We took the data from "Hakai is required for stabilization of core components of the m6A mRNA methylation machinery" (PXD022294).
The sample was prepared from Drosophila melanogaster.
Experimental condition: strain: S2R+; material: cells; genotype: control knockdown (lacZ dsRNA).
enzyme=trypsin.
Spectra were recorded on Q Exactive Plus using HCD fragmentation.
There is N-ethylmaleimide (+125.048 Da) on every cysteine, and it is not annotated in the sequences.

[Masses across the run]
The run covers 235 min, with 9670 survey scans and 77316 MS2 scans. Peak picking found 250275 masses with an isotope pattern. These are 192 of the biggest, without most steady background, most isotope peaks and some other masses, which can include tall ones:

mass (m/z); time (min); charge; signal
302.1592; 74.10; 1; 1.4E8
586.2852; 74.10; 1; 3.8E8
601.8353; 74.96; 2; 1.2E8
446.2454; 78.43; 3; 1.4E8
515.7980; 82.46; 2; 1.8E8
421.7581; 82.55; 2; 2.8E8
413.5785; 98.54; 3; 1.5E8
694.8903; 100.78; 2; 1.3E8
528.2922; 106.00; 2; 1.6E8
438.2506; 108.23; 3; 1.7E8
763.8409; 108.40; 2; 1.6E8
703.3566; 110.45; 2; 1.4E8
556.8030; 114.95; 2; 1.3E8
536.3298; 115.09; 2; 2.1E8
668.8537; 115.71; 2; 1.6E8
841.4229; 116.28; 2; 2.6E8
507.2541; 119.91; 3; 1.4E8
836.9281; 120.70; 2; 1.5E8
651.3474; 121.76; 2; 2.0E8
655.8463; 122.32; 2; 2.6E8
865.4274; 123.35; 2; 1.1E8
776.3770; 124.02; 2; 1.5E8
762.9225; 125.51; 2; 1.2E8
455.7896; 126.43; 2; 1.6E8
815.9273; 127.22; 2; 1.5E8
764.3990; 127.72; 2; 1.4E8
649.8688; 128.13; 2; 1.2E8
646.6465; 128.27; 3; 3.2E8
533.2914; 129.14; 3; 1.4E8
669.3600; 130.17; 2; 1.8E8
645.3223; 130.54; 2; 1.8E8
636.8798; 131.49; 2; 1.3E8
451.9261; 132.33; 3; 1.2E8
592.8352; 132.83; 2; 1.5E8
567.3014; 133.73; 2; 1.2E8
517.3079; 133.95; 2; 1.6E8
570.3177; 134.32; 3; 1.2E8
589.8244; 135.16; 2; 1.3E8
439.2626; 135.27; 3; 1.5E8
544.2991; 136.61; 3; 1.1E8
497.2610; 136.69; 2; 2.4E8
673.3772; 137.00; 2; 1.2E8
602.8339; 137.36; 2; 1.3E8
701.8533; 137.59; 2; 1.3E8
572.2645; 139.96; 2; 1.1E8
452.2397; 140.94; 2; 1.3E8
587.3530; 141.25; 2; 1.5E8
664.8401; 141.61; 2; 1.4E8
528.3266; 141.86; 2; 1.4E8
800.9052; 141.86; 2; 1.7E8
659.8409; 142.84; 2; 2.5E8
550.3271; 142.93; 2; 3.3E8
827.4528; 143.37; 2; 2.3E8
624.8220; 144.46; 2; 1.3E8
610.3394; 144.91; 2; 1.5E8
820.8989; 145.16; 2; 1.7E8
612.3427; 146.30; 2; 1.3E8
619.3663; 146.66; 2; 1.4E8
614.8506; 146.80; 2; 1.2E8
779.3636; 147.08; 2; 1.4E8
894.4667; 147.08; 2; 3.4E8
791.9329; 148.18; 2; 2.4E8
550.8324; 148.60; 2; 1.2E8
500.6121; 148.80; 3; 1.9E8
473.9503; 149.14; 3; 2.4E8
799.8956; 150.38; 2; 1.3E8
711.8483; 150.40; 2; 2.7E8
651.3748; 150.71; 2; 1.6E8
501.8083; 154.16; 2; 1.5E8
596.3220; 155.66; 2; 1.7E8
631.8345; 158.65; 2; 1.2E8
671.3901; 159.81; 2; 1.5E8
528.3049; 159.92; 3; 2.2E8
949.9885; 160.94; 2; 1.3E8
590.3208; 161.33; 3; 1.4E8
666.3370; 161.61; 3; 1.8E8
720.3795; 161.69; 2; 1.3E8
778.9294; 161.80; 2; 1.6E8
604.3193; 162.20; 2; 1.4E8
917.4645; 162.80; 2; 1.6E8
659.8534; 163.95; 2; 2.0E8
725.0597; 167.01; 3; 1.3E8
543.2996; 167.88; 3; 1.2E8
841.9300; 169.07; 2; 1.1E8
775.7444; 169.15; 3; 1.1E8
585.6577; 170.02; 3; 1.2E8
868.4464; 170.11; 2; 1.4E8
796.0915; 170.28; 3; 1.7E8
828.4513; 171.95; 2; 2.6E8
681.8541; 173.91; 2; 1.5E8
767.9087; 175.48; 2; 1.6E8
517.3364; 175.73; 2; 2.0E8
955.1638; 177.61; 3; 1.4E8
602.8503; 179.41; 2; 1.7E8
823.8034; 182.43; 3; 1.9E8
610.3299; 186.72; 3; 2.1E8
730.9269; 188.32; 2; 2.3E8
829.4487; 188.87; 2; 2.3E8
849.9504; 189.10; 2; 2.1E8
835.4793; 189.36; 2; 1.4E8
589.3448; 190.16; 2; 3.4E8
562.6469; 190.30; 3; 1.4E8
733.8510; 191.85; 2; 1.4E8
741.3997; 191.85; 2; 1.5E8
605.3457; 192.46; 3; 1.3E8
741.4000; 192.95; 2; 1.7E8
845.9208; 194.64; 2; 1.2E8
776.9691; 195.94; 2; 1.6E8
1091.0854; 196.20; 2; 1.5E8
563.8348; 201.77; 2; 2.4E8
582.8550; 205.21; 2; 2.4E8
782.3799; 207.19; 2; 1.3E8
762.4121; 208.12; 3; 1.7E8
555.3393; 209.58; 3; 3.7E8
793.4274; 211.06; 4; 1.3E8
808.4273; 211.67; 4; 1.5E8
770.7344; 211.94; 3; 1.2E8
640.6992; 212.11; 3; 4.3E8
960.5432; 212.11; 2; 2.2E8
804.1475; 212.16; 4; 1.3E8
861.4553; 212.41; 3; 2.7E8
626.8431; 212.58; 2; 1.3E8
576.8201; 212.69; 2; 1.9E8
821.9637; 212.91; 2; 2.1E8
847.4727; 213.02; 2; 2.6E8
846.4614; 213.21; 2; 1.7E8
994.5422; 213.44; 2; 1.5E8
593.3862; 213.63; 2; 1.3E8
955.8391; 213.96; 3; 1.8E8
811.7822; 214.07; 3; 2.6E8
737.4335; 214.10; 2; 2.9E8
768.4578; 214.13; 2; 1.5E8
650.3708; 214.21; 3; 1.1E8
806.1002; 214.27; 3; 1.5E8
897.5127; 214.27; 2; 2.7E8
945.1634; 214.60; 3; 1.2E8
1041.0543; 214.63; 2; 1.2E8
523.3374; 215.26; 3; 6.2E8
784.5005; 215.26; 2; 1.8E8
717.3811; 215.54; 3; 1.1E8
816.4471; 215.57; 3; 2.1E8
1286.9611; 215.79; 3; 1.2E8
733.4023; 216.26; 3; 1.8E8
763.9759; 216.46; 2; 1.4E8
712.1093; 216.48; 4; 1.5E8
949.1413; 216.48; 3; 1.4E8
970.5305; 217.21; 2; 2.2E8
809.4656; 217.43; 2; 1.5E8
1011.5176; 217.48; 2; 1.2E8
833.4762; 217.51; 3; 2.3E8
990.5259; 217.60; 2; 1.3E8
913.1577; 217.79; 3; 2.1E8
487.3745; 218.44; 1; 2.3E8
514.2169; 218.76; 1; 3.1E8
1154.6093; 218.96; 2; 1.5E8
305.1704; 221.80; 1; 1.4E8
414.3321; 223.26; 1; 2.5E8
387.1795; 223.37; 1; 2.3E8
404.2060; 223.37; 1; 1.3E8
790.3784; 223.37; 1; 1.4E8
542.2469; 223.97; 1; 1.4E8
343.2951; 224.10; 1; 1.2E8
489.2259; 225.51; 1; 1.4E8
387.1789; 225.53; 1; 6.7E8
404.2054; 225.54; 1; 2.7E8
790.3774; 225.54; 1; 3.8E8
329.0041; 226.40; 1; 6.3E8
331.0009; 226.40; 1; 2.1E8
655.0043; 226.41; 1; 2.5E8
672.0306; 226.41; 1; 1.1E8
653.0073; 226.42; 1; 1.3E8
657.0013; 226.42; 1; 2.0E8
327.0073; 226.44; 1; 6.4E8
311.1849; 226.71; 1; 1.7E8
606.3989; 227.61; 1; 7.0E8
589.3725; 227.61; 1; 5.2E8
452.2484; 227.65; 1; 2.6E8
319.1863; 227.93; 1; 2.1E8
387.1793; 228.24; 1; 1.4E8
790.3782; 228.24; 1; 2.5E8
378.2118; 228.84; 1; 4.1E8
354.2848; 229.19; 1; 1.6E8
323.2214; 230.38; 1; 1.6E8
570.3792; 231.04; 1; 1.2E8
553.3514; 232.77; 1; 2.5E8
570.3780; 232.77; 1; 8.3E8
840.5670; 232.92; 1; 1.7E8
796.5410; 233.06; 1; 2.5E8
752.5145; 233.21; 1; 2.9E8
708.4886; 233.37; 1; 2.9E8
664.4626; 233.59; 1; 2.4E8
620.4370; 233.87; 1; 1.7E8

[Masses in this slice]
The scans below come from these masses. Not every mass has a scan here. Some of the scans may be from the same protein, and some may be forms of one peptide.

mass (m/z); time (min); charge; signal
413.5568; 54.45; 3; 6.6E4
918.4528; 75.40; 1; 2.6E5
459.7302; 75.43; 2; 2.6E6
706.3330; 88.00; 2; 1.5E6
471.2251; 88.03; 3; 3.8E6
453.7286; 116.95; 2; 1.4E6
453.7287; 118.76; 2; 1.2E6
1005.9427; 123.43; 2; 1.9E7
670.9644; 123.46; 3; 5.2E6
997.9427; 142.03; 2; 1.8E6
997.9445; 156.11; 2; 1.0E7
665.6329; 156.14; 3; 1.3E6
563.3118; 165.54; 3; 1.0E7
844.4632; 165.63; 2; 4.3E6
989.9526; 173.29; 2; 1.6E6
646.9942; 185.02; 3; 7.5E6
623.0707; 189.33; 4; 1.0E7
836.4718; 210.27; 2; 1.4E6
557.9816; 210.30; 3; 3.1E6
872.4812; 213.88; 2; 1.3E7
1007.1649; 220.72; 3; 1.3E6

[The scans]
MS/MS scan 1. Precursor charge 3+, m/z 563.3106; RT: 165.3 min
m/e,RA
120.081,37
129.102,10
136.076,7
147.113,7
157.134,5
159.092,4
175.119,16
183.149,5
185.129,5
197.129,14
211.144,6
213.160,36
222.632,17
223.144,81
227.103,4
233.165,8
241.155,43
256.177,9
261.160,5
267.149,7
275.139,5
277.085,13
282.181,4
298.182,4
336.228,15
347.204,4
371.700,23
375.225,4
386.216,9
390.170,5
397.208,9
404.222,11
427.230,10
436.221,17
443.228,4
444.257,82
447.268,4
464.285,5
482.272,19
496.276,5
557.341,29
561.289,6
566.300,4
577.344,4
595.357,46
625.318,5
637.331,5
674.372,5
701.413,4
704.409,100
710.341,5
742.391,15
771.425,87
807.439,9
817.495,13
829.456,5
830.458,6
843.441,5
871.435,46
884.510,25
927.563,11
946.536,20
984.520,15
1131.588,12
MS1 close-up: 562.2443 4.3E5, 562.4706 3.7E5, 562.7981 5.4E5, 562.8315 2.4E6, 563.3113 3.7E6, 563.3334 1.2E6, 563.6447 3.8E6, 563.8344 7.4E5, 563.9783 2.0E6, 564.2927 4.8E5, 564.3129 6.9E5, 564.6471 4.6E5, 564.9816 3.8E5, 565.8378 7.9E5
Peak labels:
175.119 → y1
347.204 → y3
444.257 → y4
222.632 → y4^2+
557.341 → y5
704.409 → y6
817.495 → y7
946.536 → y8
256.177 → b2
482.272 → b4
595.357 → b5
298.182 → b5^2+
742.391 → b6
371.700 → b6^2+
871.435 → b7
436.221 → b7^2+
984.520 → b8
1131.588 → b9
566.300 → b9^2+
427.230 → y4-17
120.081 → b2-17^2+
577.344 → b5-18
807.439 → b7-64
843.441 → a7
183.149 → internal LP-28
197.129 → internal VP
211.144 → internal LP
227.103 → internal PE
233.165 → internal IF-28
261.160 → internal IF
277.085 → internal M(ox)E
282.181 → internal LPA
390.170 → internal ELM(ox)
Potential peptides: {"RVPELM(ox)EIFLPATR": 0.99}

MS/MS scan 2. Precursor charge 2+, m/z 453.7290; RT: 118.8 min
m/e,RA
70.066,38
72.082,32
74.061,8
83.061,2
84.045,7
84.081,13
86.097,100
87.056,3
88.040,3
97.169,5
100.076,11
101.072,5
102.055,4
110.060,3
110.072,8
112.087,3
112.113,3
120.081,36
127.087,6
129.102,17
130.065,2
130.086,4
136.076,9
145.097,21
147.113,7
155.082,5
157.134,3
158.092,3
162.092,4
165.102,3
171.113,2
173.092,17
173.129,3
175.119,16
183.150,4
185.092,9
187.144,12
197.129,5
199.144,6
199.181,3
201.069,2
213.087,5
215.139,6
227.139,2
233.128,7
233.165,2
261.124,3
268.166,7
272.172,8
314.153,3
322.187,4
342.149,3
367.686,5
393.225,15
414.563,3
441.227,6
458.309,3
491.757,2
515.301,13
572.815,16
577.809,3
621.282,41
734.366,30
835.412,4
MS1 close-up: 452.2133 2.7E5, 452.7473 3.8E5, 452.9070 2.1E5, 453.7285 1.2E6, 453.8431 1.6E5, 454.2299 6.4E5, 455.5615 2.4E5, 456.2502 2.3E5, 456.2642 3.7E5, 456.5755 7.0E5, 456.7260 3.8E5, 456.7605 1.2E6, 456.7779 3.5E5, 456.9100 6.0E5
Peak labels:
175.119 → y1
322.187 → y2
393.225 → y3
621.282 → y4
734.366 → y5
367.686 → y5^2+
835.412 → y6
173.092 → b2
158.092 → y1-17
155.082 → b2-18
268.166 → b3-18
145.097 → a2
187.144 → internal TL-28
197.129 → internal TL-18
215.139 → internal TL
314.153 → internal LC-28
342.149 → internal LC
74.061 → T immonium
86.097 → L/I immonium
112.087 → R-17 immonium
120.081 → F immonium
Potential peptides: {"ATLCAFR": 0.99}

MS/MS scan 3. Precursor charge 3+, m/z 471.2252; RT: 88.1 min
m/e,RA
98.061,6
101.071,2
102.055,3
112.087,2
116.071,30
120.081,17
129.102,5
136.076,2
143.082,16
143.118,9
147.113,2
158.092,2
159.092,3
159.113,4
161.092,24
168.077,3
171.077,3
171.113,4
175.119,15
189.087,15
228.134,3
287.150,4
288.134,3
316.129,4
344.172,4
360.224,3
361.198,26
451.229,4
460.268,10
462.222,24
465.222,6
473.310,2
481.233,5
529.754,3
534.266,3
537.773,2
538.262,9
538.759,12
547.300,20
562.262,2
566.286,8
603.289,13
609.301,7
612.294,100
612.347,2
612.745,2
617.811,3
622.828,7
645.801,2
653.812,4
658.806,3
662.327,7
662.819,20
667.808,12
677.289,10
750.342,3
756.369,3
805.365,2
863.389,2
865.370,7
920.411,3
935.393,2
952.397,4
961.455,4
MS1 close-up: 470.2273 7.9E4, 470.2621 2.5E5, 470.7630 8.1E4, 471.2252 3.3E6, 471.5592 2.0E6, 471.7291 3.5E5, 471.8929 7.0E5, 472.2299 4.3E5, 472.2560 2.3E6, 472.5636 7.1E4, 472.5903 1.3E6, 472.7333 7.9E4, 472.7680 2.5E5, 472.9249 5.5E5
Peak labels:
175.119 → y1
361.198 → y2
460.268 → y3
547.300 → y4
662.327 → y5
920.411 → y7
538.759 → y8^2+
612.294 → y9^2+
662.819 → y10^2+
189.087 → b2
750.342 → b6
865.370 → b7
952.397 → b8
158.092 → y1-17
344.172 → y2-17
529.754 → y8-18^2+
653.812 → y10-18^2+
171.077 → b2-18
603.289 → b5-18
161.092 → a2
465.222 → precursor-18^3+
534.266 → internal TFRE
562.262 → internal FREE
102.055 → E immonium
112.087 → R-17 immonium
120.081 → F immonium
159.092 → W immonium
Potential peptides: {"STFREEDSVWR": 0.99}

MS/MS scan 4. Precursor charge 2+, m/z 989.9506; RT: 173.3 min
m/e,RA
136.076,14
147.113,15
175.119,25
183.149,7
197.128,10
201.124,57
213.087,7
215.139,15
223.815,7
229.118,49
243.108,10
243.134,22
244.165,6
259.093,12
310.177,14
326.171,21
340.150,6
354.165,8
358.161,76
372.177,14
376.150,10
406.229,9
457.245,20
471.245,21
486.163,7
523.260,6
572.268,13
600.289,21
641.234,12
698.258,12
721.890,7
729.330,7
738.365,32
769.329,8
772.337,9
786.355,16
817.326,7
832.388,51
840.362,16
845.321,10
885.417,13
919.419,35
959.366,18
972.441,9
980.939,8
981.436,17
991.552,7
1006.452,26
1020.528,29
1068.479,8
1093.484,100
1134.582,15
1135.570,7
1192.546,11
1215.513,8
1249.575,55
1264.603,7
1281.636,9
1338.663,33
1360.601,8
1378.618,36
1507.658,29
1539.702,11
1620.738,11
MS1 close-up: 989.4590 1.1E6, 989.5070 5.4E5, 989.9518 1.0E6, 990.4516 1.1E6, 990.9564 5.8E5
Peak labels:
147.113 → y1
310.177 → y2
457.245 → y3
572.268 → y4
832.388 → y6
919.419 → y7
1006.452 → y8
1093.484 → y9
1192.546 → y10
1249.575 → y11
1378.618 → y12
1507.658 → y13
1620.738 → y14
229.118 → b2
358.161 → b3
471.245 → b4
600.289 → b5
729.330 → b6
786.355 → b7
885.417 → b8
1360.601 → y12-18
340.150 → b3-18
201.124 → a2
980.939 → precursor-17^2+
215.139 → internal IE-28
243.134 → internal IE
259.093 → internal EE
354.165 → internal ELE-18
372.177 → internal ELE
376.150 → internal PYD
136.076 → Y immonium
981.436 → precursor-17^2+ isotope
Potential peptides: {"DIELEEGVSSSPYDFYK as its M+1 isotope": 0.90}

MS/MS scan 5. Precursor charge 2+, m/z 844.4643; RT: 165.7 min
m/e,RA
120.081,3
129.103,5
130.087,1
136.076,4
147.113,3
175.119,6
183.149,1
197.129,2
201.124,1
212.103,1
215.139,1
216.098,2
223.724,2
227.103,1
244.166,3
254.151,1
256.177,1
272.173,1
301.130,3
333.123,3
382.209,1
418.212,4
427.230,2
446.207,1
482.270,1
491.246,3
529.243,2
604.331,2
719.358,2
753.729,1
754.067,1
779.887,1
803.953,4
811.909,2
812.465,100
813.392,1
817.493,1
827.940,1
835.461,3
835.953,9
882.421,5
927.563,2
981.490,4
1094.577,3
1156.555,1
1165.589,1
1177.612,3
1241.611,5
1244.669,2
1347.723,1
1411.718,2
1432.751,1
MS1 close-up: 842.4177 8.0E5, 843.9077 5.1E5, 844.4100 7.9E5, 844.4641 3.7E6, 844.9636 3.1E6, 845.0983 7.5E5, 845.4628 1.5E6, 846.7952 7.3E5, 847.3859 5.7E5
The same neutral mass as scan 1, at another charge and at about the same time. Recurring here: that scan's b2, b4, y1 and y7.
Peak labels:
175.119 → y1
817.493 → y7
1432.751 → y12
256.177 → b2
482.270 → b4
1244.669 → b10
427.230 → y4-17
812.465 → precursor-64^2+
835.461 → precursor-18^2+
835.953 → precursor-17^2+
120.081 → F immonium
Potential peptides: {"RVPELM(ox)EIFLPATR": 0.90}

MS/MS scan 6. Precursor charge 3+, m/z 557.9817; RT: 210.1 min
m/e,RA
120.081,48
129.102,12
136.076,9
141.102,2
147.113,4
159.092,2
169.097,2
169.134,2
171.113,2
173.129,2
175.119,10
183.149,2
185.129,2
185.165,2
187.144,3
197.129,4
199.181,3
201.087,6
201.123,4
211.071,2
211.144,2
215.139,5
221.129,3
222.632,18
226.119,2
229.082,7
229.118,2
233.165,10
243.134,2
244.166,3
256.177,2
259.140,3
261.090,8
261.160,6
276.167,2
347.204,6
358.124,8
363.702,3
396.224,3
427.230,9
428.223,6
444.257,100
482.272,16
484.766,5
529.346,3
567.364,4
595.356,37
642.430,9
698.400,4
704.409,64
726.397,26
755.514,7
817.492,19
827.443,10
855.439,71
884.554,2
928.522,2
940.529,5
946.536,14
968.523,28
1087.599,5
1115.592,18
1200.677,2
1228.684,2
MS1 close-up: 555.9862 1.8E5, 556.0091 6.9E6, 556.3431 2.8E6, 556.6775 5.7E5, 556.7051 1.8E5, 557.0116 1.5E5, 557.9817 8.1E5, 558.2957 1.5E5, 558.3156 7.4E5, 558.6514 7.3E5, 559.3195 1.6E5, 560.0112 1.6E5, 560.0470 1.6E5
Against scan 1, the neutral mass is about 15.99 Da lighter. Shared peaks include that scan's b5, y1, y3, y4, y4^2+, y6, y7 and y8. Shifted by that mass, divided by the ion's charge: scan 1's b6 to 726.397, b6^2+ to 363.702, b7 to 855.439, b7^2+ to 428.223, b8 to 968.523.
Peak labels:
175.119 → y1
276.167 → y2
347.204 → y3
444.257 → y4
222.632 → y4^2+
704.409 → y6
817.492 → y7
946.536 → y8
256.177 → b2
482.272 → b4
595.356 → b5
726.397 → b6
363.702 → b6^2+
855.439 → b7
428.223 → b7^2+
968.523 → b8
484.766 → b8^2+
1115.592 → b9
1228.684 → b10
259.140 → y2-17
427.230 → y4-17
928.522 → y8-18
120.081 → b2-17^2+
567.364 → a5
698.400 → a6
827.443 → a7
940.529 → a8
1087.599 → a9
1200.677 → a10
141.102 → internal PA-28
169.097 → internal PA
169.134 → internal VP-28
183.149 → internal LP-28
197.129 → internal VP
211.144 → internal LP
215.139 → internal EL-28
233.165 → internal IF-28
243.134 → internal EL
261.090 → internal ME
261.160 → internal IF
Potential peptides: {"RVPELMEIFLPATR": 0.99}

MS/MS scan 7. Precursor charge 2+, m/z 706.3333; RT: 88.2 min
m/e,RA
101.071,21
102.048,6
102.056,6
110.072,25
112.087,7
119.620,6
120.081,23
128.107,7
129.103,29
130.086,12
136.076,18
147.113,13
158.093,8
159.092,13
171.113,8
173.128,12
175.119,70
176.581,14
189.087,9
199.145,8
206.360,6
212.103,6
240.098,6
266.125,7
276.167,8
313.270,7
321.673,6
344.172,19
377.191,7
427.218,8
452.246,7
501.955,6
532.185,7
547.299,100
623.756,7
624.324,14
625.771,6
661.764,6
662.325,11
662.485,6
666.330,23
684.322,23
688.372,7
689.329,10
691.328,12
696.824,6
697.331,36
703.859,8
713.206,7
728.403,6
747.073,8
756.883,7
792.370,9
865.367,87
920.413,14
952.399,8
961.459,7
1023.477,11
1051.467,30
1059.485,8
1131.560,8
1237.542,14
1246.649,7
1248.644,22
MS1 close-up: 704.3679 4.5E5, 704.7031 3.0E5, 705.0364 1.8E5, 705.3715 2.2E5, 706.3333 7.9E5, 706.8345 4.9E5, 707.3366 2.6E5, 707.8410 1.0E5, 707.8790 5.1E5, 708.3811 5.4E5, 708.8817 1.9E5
The same neutral mass as scan 3, at another charge and at about the same time. Recurring here: that scan's b2, b7, b8, y1, y4, y5 and y7.
Peak labels:
175.119 → y1
547.299 → y4
662.325 → y5
920.413 → y7
189.087 → b2
865.367 → b7
952.399 → b8
1051.467 → b9
1237.542 → b10
158.093 → y1-17
344.172 → y2-17
1059.485 → y8-17
1023.477 → a9
697.331 → precursor-18^2+
102.056 → E immonium
112.087 → R-17 immonium
120.081 → F immonium
159.092 → W immonium
Potential peptides: {"STFREEDSVWR": 0.99}

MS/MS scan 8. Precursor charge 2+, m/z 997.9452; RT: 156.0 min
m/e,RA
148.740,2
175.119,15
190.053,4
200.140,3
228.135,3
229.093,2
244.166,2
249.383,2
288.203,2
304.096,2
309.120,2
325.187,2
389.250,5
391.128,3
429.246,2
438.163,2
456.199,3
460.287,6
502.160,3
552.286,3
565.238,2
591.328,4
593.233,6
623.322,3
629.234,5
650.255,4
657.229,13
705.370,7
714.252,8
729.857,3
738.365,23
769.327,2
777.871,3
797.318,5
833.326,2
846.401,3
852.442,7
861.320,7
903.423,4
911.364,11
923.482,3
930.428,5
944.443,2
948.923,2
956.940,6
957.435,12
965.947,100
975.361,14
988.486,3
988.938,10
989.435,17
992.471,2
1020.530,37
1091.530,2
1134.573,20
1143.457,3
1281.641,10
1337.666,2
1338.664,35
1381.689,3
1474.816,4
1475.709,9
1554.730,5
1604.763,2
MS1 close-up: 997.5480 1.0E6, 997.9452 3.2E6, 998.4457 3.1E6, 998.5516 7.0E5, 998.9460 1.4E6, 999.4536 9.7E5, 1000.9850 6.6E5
Peak labels:
175.119 → y1
288.203 → y2
389.250 → y3
460.287 → y4
591.328 → y5
705.370 → y6
852.442 → y7
923.482 → y8
1020.530 → y9
1134.573 → y10
1281.641 → y11
1338.664 → y12
1475.709 → y13
738.365 → y13^2+
1604.763 → y14
846.401 → y15^2+
903.423 → y16^2+
190.053 → b1
304.096 → b2
391.128 → b3
657.229 → b5
714.252 → b6
861.320 → b7
975.361 → b8
1143.457 → b10
729.857 → y13-17^2+
502.160 → b4-18
593.233 → b5-64
650.255 → b6-64
797.318 → b7-64
911.364 → b8-64
629.234 → a5
833.326 → a7
965.947 → precursor-64^2+
988.938 → precursor-18^2+
989.435 → precursor-17^2+
456.199 → internal HGFN
Potential peptides: {"(ac)-M(ox)NSEHGFNPAFNMATIR": 0.99}

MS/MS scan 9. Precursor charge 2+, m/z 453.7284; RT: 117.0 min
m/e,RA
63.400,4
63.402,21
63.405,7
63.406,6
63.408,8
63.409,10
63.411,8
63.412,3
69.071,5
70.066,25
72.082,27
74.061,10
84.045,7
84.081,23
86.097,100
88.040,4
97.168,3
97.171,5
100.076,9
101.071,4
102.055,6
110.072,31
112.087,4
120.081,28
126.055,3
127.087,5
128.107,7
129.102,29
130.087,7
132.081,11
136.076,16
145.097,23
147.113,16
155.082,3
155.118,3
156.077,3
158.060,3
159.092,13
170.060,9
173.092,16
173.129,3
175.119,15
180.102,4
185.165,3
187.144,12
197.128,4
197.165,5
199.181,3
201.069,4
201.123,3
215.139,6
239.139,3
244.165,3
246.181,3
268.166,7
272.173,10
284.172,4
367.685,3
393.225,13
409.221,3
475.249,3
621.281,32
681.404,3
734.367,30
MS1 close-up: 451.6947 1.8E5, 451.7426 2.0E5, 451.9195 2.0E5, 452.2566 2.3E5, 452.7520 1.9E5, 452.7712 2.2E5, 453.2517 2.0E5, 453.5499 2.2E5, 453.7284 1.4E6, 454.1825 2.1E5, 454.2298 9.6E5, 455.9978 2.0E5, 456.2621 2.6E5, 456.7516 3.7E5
Same precursor as scan 2, but 2 min earlier. Recurring here: scan 2's b2, y1, y3, y4, y5 and y5^2+.
Peak labels:
175.119 → y1
393.225 → y3
621.281 → y4
734.367 → y5
367.685 → y5^2+
173.092 → b2
155.082 → b2-18
268.166 → b3-18
145.097 → a2
74.061 → T immonium
86.097 → L/I immonium
112.087 → R-17 immonium
120.081 → F immonium
Potential peptides: {"ATLCAFR": 0.95}

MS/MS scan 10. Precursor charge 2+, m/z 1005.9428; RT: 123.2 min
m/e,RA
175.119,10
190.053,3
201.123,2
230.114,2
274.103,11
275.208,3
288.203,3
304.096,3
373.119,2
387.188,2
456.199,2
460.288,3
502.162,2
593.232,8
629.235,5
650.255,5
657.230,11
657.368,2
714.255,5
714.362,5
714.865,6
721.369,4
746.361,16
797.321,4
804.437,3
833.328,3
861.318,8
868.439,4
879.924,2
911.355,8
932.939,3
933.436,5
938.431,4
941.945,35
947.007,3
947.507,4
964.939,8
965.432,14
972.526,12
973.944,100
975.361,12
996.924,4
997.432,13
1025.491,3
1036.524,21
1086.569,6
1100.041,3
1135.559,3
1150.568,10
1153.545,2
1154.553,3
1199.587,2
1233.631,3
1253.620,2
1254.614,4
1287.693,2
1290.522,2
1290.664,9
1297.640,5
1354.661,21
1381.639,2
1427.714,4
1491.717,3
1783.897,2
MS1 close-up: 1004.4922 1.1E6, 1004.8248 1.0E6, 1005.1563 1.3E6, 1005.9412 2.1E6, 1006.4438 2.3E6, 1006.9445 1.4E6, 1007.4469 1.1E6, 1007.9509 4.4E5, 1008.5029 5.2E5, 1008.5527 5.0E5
Compared with scan 8, this peptide measures about 16.00 Da heavier. Shared peaks include scan 8's b2, b5, b6, b7, b8, y1, y2 and y4. Moved by the same mass: scan 8's y6 to 721.369, y7 to 868.439, y9 to 1036.524, y10 to 1150.568, y11 to 1297.640.
Peak labels:
175.119 → y1
288.203 → y2
460.288 → y4
721.369 → y6
868.439 → y7
1036.524 → y9
1150.568 → y10
1297.640 → y11
1354.661 → y12
1491.717 → y13
746.361 → y13^2+
190.053 → b1
304.096 → b2
657.230 → b5
714.255 → b6
861.318 → b7
975.361 → b8
1290.522 → b11
657.368 → y6-64
804.437 → y7-64
972.526 → y9-64
1086.569 → y10-64
1233.631 → y11-64
1290.664 → y12-64
1427.714 → y13-64
714.362 → y13-64^2+
373.119 → b3-18
502.162 → b4-18
593.232 → b5-64
650.255 → b6-64
797.321 → b7-64
629.235 → a5
833.328 → a7
973.944 → precursor-64^2+
997.432 → precursor-17^2+
456.199 → internal HGFN
714.865 → y13-64^2+ isotope
Potential peptides: {"(ac)-M(ox)NSEHGFNPAFNM(ox)ATIR": 0.99}

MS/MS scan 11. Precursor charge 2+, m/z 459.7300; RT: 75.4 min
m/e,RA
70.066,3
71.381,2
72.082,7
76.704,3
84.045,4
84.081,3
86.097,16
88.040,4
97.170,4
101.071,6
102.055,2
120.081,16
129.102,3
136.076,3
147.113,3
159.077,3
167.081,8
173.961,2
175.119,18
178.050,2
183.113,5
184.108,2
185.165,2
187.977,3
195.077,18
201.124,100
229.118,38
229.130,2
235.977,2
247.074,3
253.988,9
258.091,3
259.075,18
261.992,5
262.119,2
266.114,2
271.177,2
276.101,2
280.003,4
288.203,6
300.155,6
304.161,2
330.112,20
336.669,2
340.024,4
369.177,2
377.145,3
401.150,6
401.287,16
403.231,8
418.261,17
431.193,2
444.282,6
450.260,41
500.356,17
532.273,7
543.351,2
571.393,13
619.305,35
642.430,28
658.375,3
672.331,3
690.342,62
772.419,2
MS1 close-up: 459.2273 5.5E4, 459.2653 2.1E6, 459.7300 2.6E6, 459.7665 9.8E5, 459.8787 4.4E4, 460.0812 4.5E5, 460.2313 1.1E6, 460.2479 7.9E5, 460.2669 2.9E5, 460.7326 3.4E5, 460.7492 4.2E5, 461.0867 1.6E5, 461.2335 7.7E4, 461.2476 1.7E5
Peak labels:
175.119 → y1
304.161 → y2
403.231 → y3
532.273 → y4
619.305 → y5
690.342 → y6
229.118 → b2
300.155 → b3
672.331 → y6-18
336.669 → y6-18^2+
369.177 → b4-18
88.040 → a1
201.124 → a2
159.077 → internal AS
72.082 → V immonium
84.045 → E-18 immonium
86.097 → L/I immonium
102.055 → E immonium
Potential peptides: {"DLASEVER": 0.99}
Apparently also in the isolation window: QM(ox)AAVLLR, charge 2, m/z 459.27; its peaks: b2 276.101, y2 288.203, y3 401.287, y4 500.356, y5 571.393, y6 642.430

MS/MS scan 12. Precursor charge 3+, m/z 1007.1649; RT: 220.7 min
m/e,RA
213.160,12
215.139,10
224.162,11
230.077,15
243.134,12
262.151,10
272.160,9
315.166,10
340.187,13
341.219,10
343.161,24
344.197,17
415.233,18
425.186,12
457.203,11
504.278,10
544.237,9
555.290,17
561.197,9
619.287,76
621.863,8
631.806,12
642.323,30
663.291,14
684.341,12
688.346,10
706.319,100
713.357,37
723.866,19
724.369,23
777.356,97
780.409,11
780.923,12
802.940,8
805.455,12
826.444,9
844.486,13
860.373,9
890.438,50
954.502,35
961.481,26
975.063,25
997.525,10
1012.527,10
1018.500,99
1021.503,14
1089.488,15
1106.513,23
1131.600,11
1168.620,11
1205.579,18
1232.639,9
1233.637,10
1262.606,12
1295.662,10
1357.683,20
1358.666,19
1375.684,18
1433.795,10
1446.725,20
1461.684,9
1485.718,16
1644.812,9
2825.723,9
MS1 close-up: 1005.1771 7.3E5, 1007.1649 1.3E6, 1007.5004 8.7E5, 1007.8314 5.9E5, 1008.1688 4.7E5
Peak labels:
619.287 → y5
706.319 → y6
777.356 → y7
890.438 → y8
961.481 → y9
1018.500 → y10
1232.639 → y12
1644.812 → y15
230.077 → b2
343.161 → b3
457.203 → b4
544.237 → b5
860.373 → b8
1106.513 → b10
1205.579 → b11
1262.606 → b12
1375.684 → b13
1446.725 → b14
555.290 → y5-64
642.323 → y6-64
713.357 → y7-64
826.444 → y8-64
954.502 → y10-64
1089.488 → b10-17
1357.683 → b13-18
1358.666 → b13-17
315.166 → a3
215.139 → internal TL
272.160 → internal TLG
341.219 → internal VGLA
1233.637 → y12 isotope
Potential peptides: {"NDLNSSTQFVVGLALCTLGAIASPEM(ox)AR": 0.99}

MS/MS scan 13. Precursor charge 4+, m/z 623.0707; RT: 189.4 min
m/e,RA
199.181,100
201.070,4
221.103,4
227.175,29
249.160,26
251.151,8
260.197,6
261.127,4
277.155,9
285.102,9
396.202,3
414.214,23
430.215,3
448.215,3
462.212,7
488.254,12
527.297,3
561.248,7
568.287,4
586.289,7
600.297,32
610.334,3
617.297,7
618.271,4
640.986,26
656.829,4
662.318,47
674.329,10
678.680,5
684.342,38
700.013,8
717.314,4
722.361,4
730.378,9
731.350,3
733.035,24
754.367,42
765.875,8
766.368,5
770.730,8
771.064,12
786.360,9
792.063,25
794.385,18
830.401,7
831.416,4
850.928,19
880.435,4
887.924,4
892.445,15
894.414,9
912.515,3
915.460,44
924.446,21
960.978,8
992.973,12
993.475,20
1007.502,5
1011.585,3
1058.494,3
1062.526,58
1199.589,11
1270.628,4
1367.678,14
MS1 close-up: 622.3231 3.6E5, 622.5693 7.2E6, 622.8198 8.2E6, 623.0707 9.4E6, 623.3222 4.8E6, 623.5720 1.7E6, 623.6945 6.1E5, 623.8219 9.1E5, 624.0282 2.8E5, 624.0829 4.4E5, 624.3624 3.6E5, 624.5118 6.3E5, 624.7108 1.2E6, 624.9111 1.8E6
Peak labels:
260.197 → y2
488.254 → y3
617.297 → y4
730.378 → y5
915.460 → y7
1062.526 → y8
1199.589 → y9
600.297 → y9^2+
1270.628 → y10
1367.678 → y11
684.342 → y11^2+
765.875 → y12^2+
794.385 → y13^2+
850.928 → y14^2+
924.446 → y15^2+
992.973 → y16^2+
662.318 → y16^3+
700.013 → y17^3+
754.367 → y18^3+
792.063 → y19^3+
227.175 → b2
892.445 → y15-64^2+
960.978 → y16-64^2+
199.181 → a2
249.160 → internal LY-28
251.151 → internal IH
261.127 → internal M(ox)L
277.155 → internal LY
285.102 → internal HM(ox)
414.214 → internal YIH
527.297 → internal LYIH
561.248 → internal YIHM(ox)
993.475 → y16^2+ isotope
Potential peptides: {"LLYIHM(ox)LGYPAHFGQLECLK as its M+2 isotope": 0.99}

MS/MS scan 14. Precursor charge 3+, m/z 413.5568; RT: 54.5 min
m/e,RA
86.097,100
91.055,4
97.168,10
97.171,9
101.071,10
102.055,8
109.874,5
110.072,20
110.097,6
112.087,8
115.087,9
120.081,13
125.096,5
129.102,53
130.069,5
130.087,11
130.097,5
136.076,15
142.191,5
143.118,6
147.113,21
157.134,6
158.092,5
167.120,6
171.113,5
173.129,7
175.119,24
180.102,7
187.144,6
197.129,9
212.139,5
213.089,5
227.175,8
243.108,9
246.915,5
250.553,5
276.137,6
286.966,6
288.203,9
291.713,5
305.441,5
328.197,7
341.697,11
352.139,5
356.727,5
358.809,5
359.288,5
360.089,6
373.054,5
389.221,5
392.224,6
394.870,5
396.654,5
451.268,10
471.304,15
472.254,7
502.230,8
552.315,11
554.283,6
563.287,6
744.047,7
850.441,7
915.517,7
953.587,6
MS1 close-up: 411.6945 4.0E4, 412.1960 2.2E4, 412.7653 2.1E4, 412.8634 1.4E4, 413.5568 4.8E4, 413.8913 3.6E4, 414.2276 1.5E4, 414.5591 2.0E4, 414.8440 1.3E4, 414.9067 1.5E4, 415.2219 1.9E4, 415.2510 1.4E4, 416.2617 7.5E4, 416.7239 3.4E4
Peak labels:
175.119 → y1
288.203 → y2
451.268 → y3
552.315 → y4
850.441 → y7
563.287 → y9^2+
389.221 → b3
158.092 → y1-17
554.283 → y9-18^2+
197.129 → b2-64
392.224 → precursor-64^3+
86.097 → L/I immonium
112.087 → R-17 immonium
136.076 → Y immonium
Potential peptides: {"LM(ox)KSPNTYIR": 0.85}

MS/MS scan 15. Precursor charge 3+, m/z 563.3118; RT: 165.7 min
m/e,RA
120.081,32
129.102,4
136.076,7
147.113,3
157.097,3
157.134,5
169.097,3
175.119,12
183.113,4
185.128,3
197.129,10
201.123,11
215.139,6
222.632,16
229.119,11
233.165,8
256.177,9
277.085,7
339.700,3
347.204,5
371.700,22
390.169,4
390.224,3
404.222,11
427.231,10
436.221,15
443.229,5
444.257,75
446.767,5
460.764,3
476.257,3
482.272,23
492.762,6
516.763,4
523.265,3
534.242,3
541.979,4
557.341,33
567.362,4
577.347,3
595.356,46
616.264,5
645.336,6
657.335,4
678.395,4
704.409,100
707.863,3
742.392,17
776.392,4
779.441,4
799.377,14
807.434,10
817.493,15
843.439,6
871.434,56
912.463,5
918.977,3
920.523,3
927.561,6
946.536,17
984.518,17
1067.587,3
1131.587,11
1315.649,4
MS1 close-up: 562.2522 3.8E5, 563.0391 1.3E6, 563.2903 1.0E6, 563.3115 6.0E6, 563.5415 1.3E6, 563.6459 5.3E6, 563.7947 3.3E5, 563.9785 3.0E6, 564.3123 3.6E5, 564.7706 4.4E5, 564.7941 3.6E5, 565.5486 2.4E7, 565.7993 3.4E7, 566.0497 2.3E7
Same neutral mass as scan 5, in a different charge state and at about the same time. Shared peaks include scan 5's b2, b4, y1 and y7.
Peak labels:
175.119 → y1
347.204 → y3
444.257 → y4
222.632 → y4^2+
557.341 → y5
704.409 → y6
817.493 → y7
946.536 → y8
256.177 → b2
482.272 → b4
595.356 → b5
742.392 → b6
371.700 → b6^2+
871.434 → b7
436.221 → b7^2+
984.518 → b8
492.762 → b8^2+
1131.587 → b9
427.231 → y4-17
120.081 → b2-17^2+
577.347 → b5-18
678.395 → b6-64
807.434 → b7-64
920.523 → b8-64
1067.587 → b9-64
567.362 → a5
843.439 → a7
541.979 → precursor-64^3+
169.097 → internal PA
197.129 → internal VP
277.085 → internal M(ox)E
390.169 → internal ELM(ox)
616.264 → internal PELM(ox)E
Potential peptides: {"RVPELM(ox)EIFLPATR": 0.99}

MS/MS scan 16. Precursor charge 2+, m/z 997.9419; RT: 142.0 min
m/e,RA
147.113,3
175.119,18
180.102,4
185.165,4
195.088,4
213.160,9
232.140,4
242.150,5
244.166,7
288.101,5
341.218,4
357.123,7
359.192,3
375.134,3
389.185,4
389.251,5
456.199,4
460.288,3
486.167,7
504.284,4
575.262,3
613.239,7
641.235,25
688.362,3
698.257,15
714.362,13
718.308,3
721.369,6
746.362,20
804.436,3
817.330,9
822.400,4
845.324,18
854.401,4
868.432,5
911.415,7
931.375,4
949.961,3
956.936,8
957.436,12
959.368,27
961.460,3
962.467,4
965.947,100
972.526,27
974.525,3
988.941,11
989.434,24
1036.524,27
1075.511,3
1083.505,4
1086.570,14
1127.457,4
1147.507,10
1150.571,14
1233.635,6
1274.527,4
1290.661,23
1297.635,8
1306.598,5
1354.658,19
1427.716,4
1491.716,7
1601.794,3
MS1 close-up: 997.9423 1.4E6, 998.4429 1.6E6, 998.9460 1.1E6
Same precursor as scan 8, but 14 min earlier. A modification may sit on another residue here, which would move the fragments between the two sites. Shared peaks include that scan's y1, y3 and y4.
Peak labels:
175.119 → y1
389.251 → y3
460.288 → y4
721.369 → y6
868.432 → y7
1036.524 → y9
1150.571 → y10
1297.635 → y11
1354.658 → y12
1491.716 → y13
746.362 → y13^2+
854.401 → y15^2+
911.415 → y16^2+
288.101 → b2
375.134 → b3
641.235 → b5
698.257 → b6
845.324 → b7
959.368 → b8
1127.457 → b10
1274.527 → b11
804.436 → y7-64
972.526 → y9-64
1086.570 → y10-64
1233.635 → y11-64
1290.661 → y12-64
1427.716 → y13-64
714.362 → y13-64^2+
822.400 → y15-64^2+
357.123 → b3-18
486.167 → b4-18
613.239 → a5
817.330 → a7
931.375 → a8
965.947 → precursor-64^2+
988.941 → precursor-18^2+
989.434 → precursor-17^2+
195.088 → internal HG
456.199 → internal HGFN
Potential peptides: {"(ac)-MNSEHGFNPAFNM(ox)ATIR": 0.99}
Apparently also in the isolation window: LM(ox)QWLTENPNYEVDPK, charge 2, m/z 996.97; its peaks: y1 147.113, y2 244.166, y3 359.192, b3 389.185, b4 575.262, y8 961.460, y9 1075.511

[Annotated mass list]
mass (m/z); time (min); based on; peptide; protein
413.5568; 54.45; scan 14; LM(ox)KSPNTYIR; AP-1gamma
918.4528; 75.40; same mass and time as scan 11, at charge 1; DLASEVER; AP-1gamma
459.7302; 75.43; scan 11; DLASEVER; AP-1gamma
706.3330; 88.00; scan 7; STFREEDSVWR; AP-1gamma
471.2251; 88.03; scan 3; STFREEDSVWR; AP-1gamma
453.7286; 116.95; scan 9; ATLCAFR; AP-1gamma
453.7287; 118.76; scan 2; ATLCAFR; AP-1gamma
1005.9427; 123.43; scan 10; (ac)-M(ox)NSEHGFNPAFNM(ox)ATIR; a variant or close relative of AP-1gamma
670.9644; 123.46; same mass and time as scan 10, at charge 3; (ac)-M(ox)NSEHGFNPAFNM(ox)ATIR; a variant or close relative of AP-1gamma
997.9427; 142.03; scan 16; (ac)-MNSEHGFNPAFNM(ox)ATIR; a variant or close relative of AP-1gamma
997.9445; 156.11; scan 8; (ac)-M(ox)NSEHGFNPAFNMATIR; a variant or close relative of AP-1gamma
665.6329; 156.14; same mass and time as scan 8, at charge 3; (ac)-M(ox)NSEHGFNPAFNMATIR; a variant or close relative of AP-1gamma
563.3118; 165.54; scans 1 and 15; RVPELM(ox)EIFLPATR; AP-1gamma
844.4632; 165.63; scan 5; RVPELM(ox)EIFLPATR; AP-1gamma
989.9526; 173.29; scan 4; DIELEEGVSSSPYDFYK as its M+1 isotope; -
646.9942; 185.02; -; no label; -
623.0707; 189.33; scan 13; LLYIHM(ox)LGYPAHFGQLECLK as its M+2 isotope; AP-1gamma
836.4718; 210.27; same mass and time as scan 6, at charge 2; RVPELMEIFLPATR; AP-1gamma
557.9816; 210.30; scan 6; RVPELMEIFLPATR; AP-1gamma
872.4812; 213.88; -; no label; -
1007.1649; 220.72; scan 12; NDLNSSTQFVVGLALCTLGAIASPEM(ox)AR; AP-1gamma

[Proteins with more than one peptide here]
- Scans 1, 2, 3, 5, 6, 7, 8, 9, 10, 11, 12, 13, 14, 15 and 16: 8 peptides of AP-1 complex subunit gamma (AP-1gamma, Q494L9) or of its close relatives.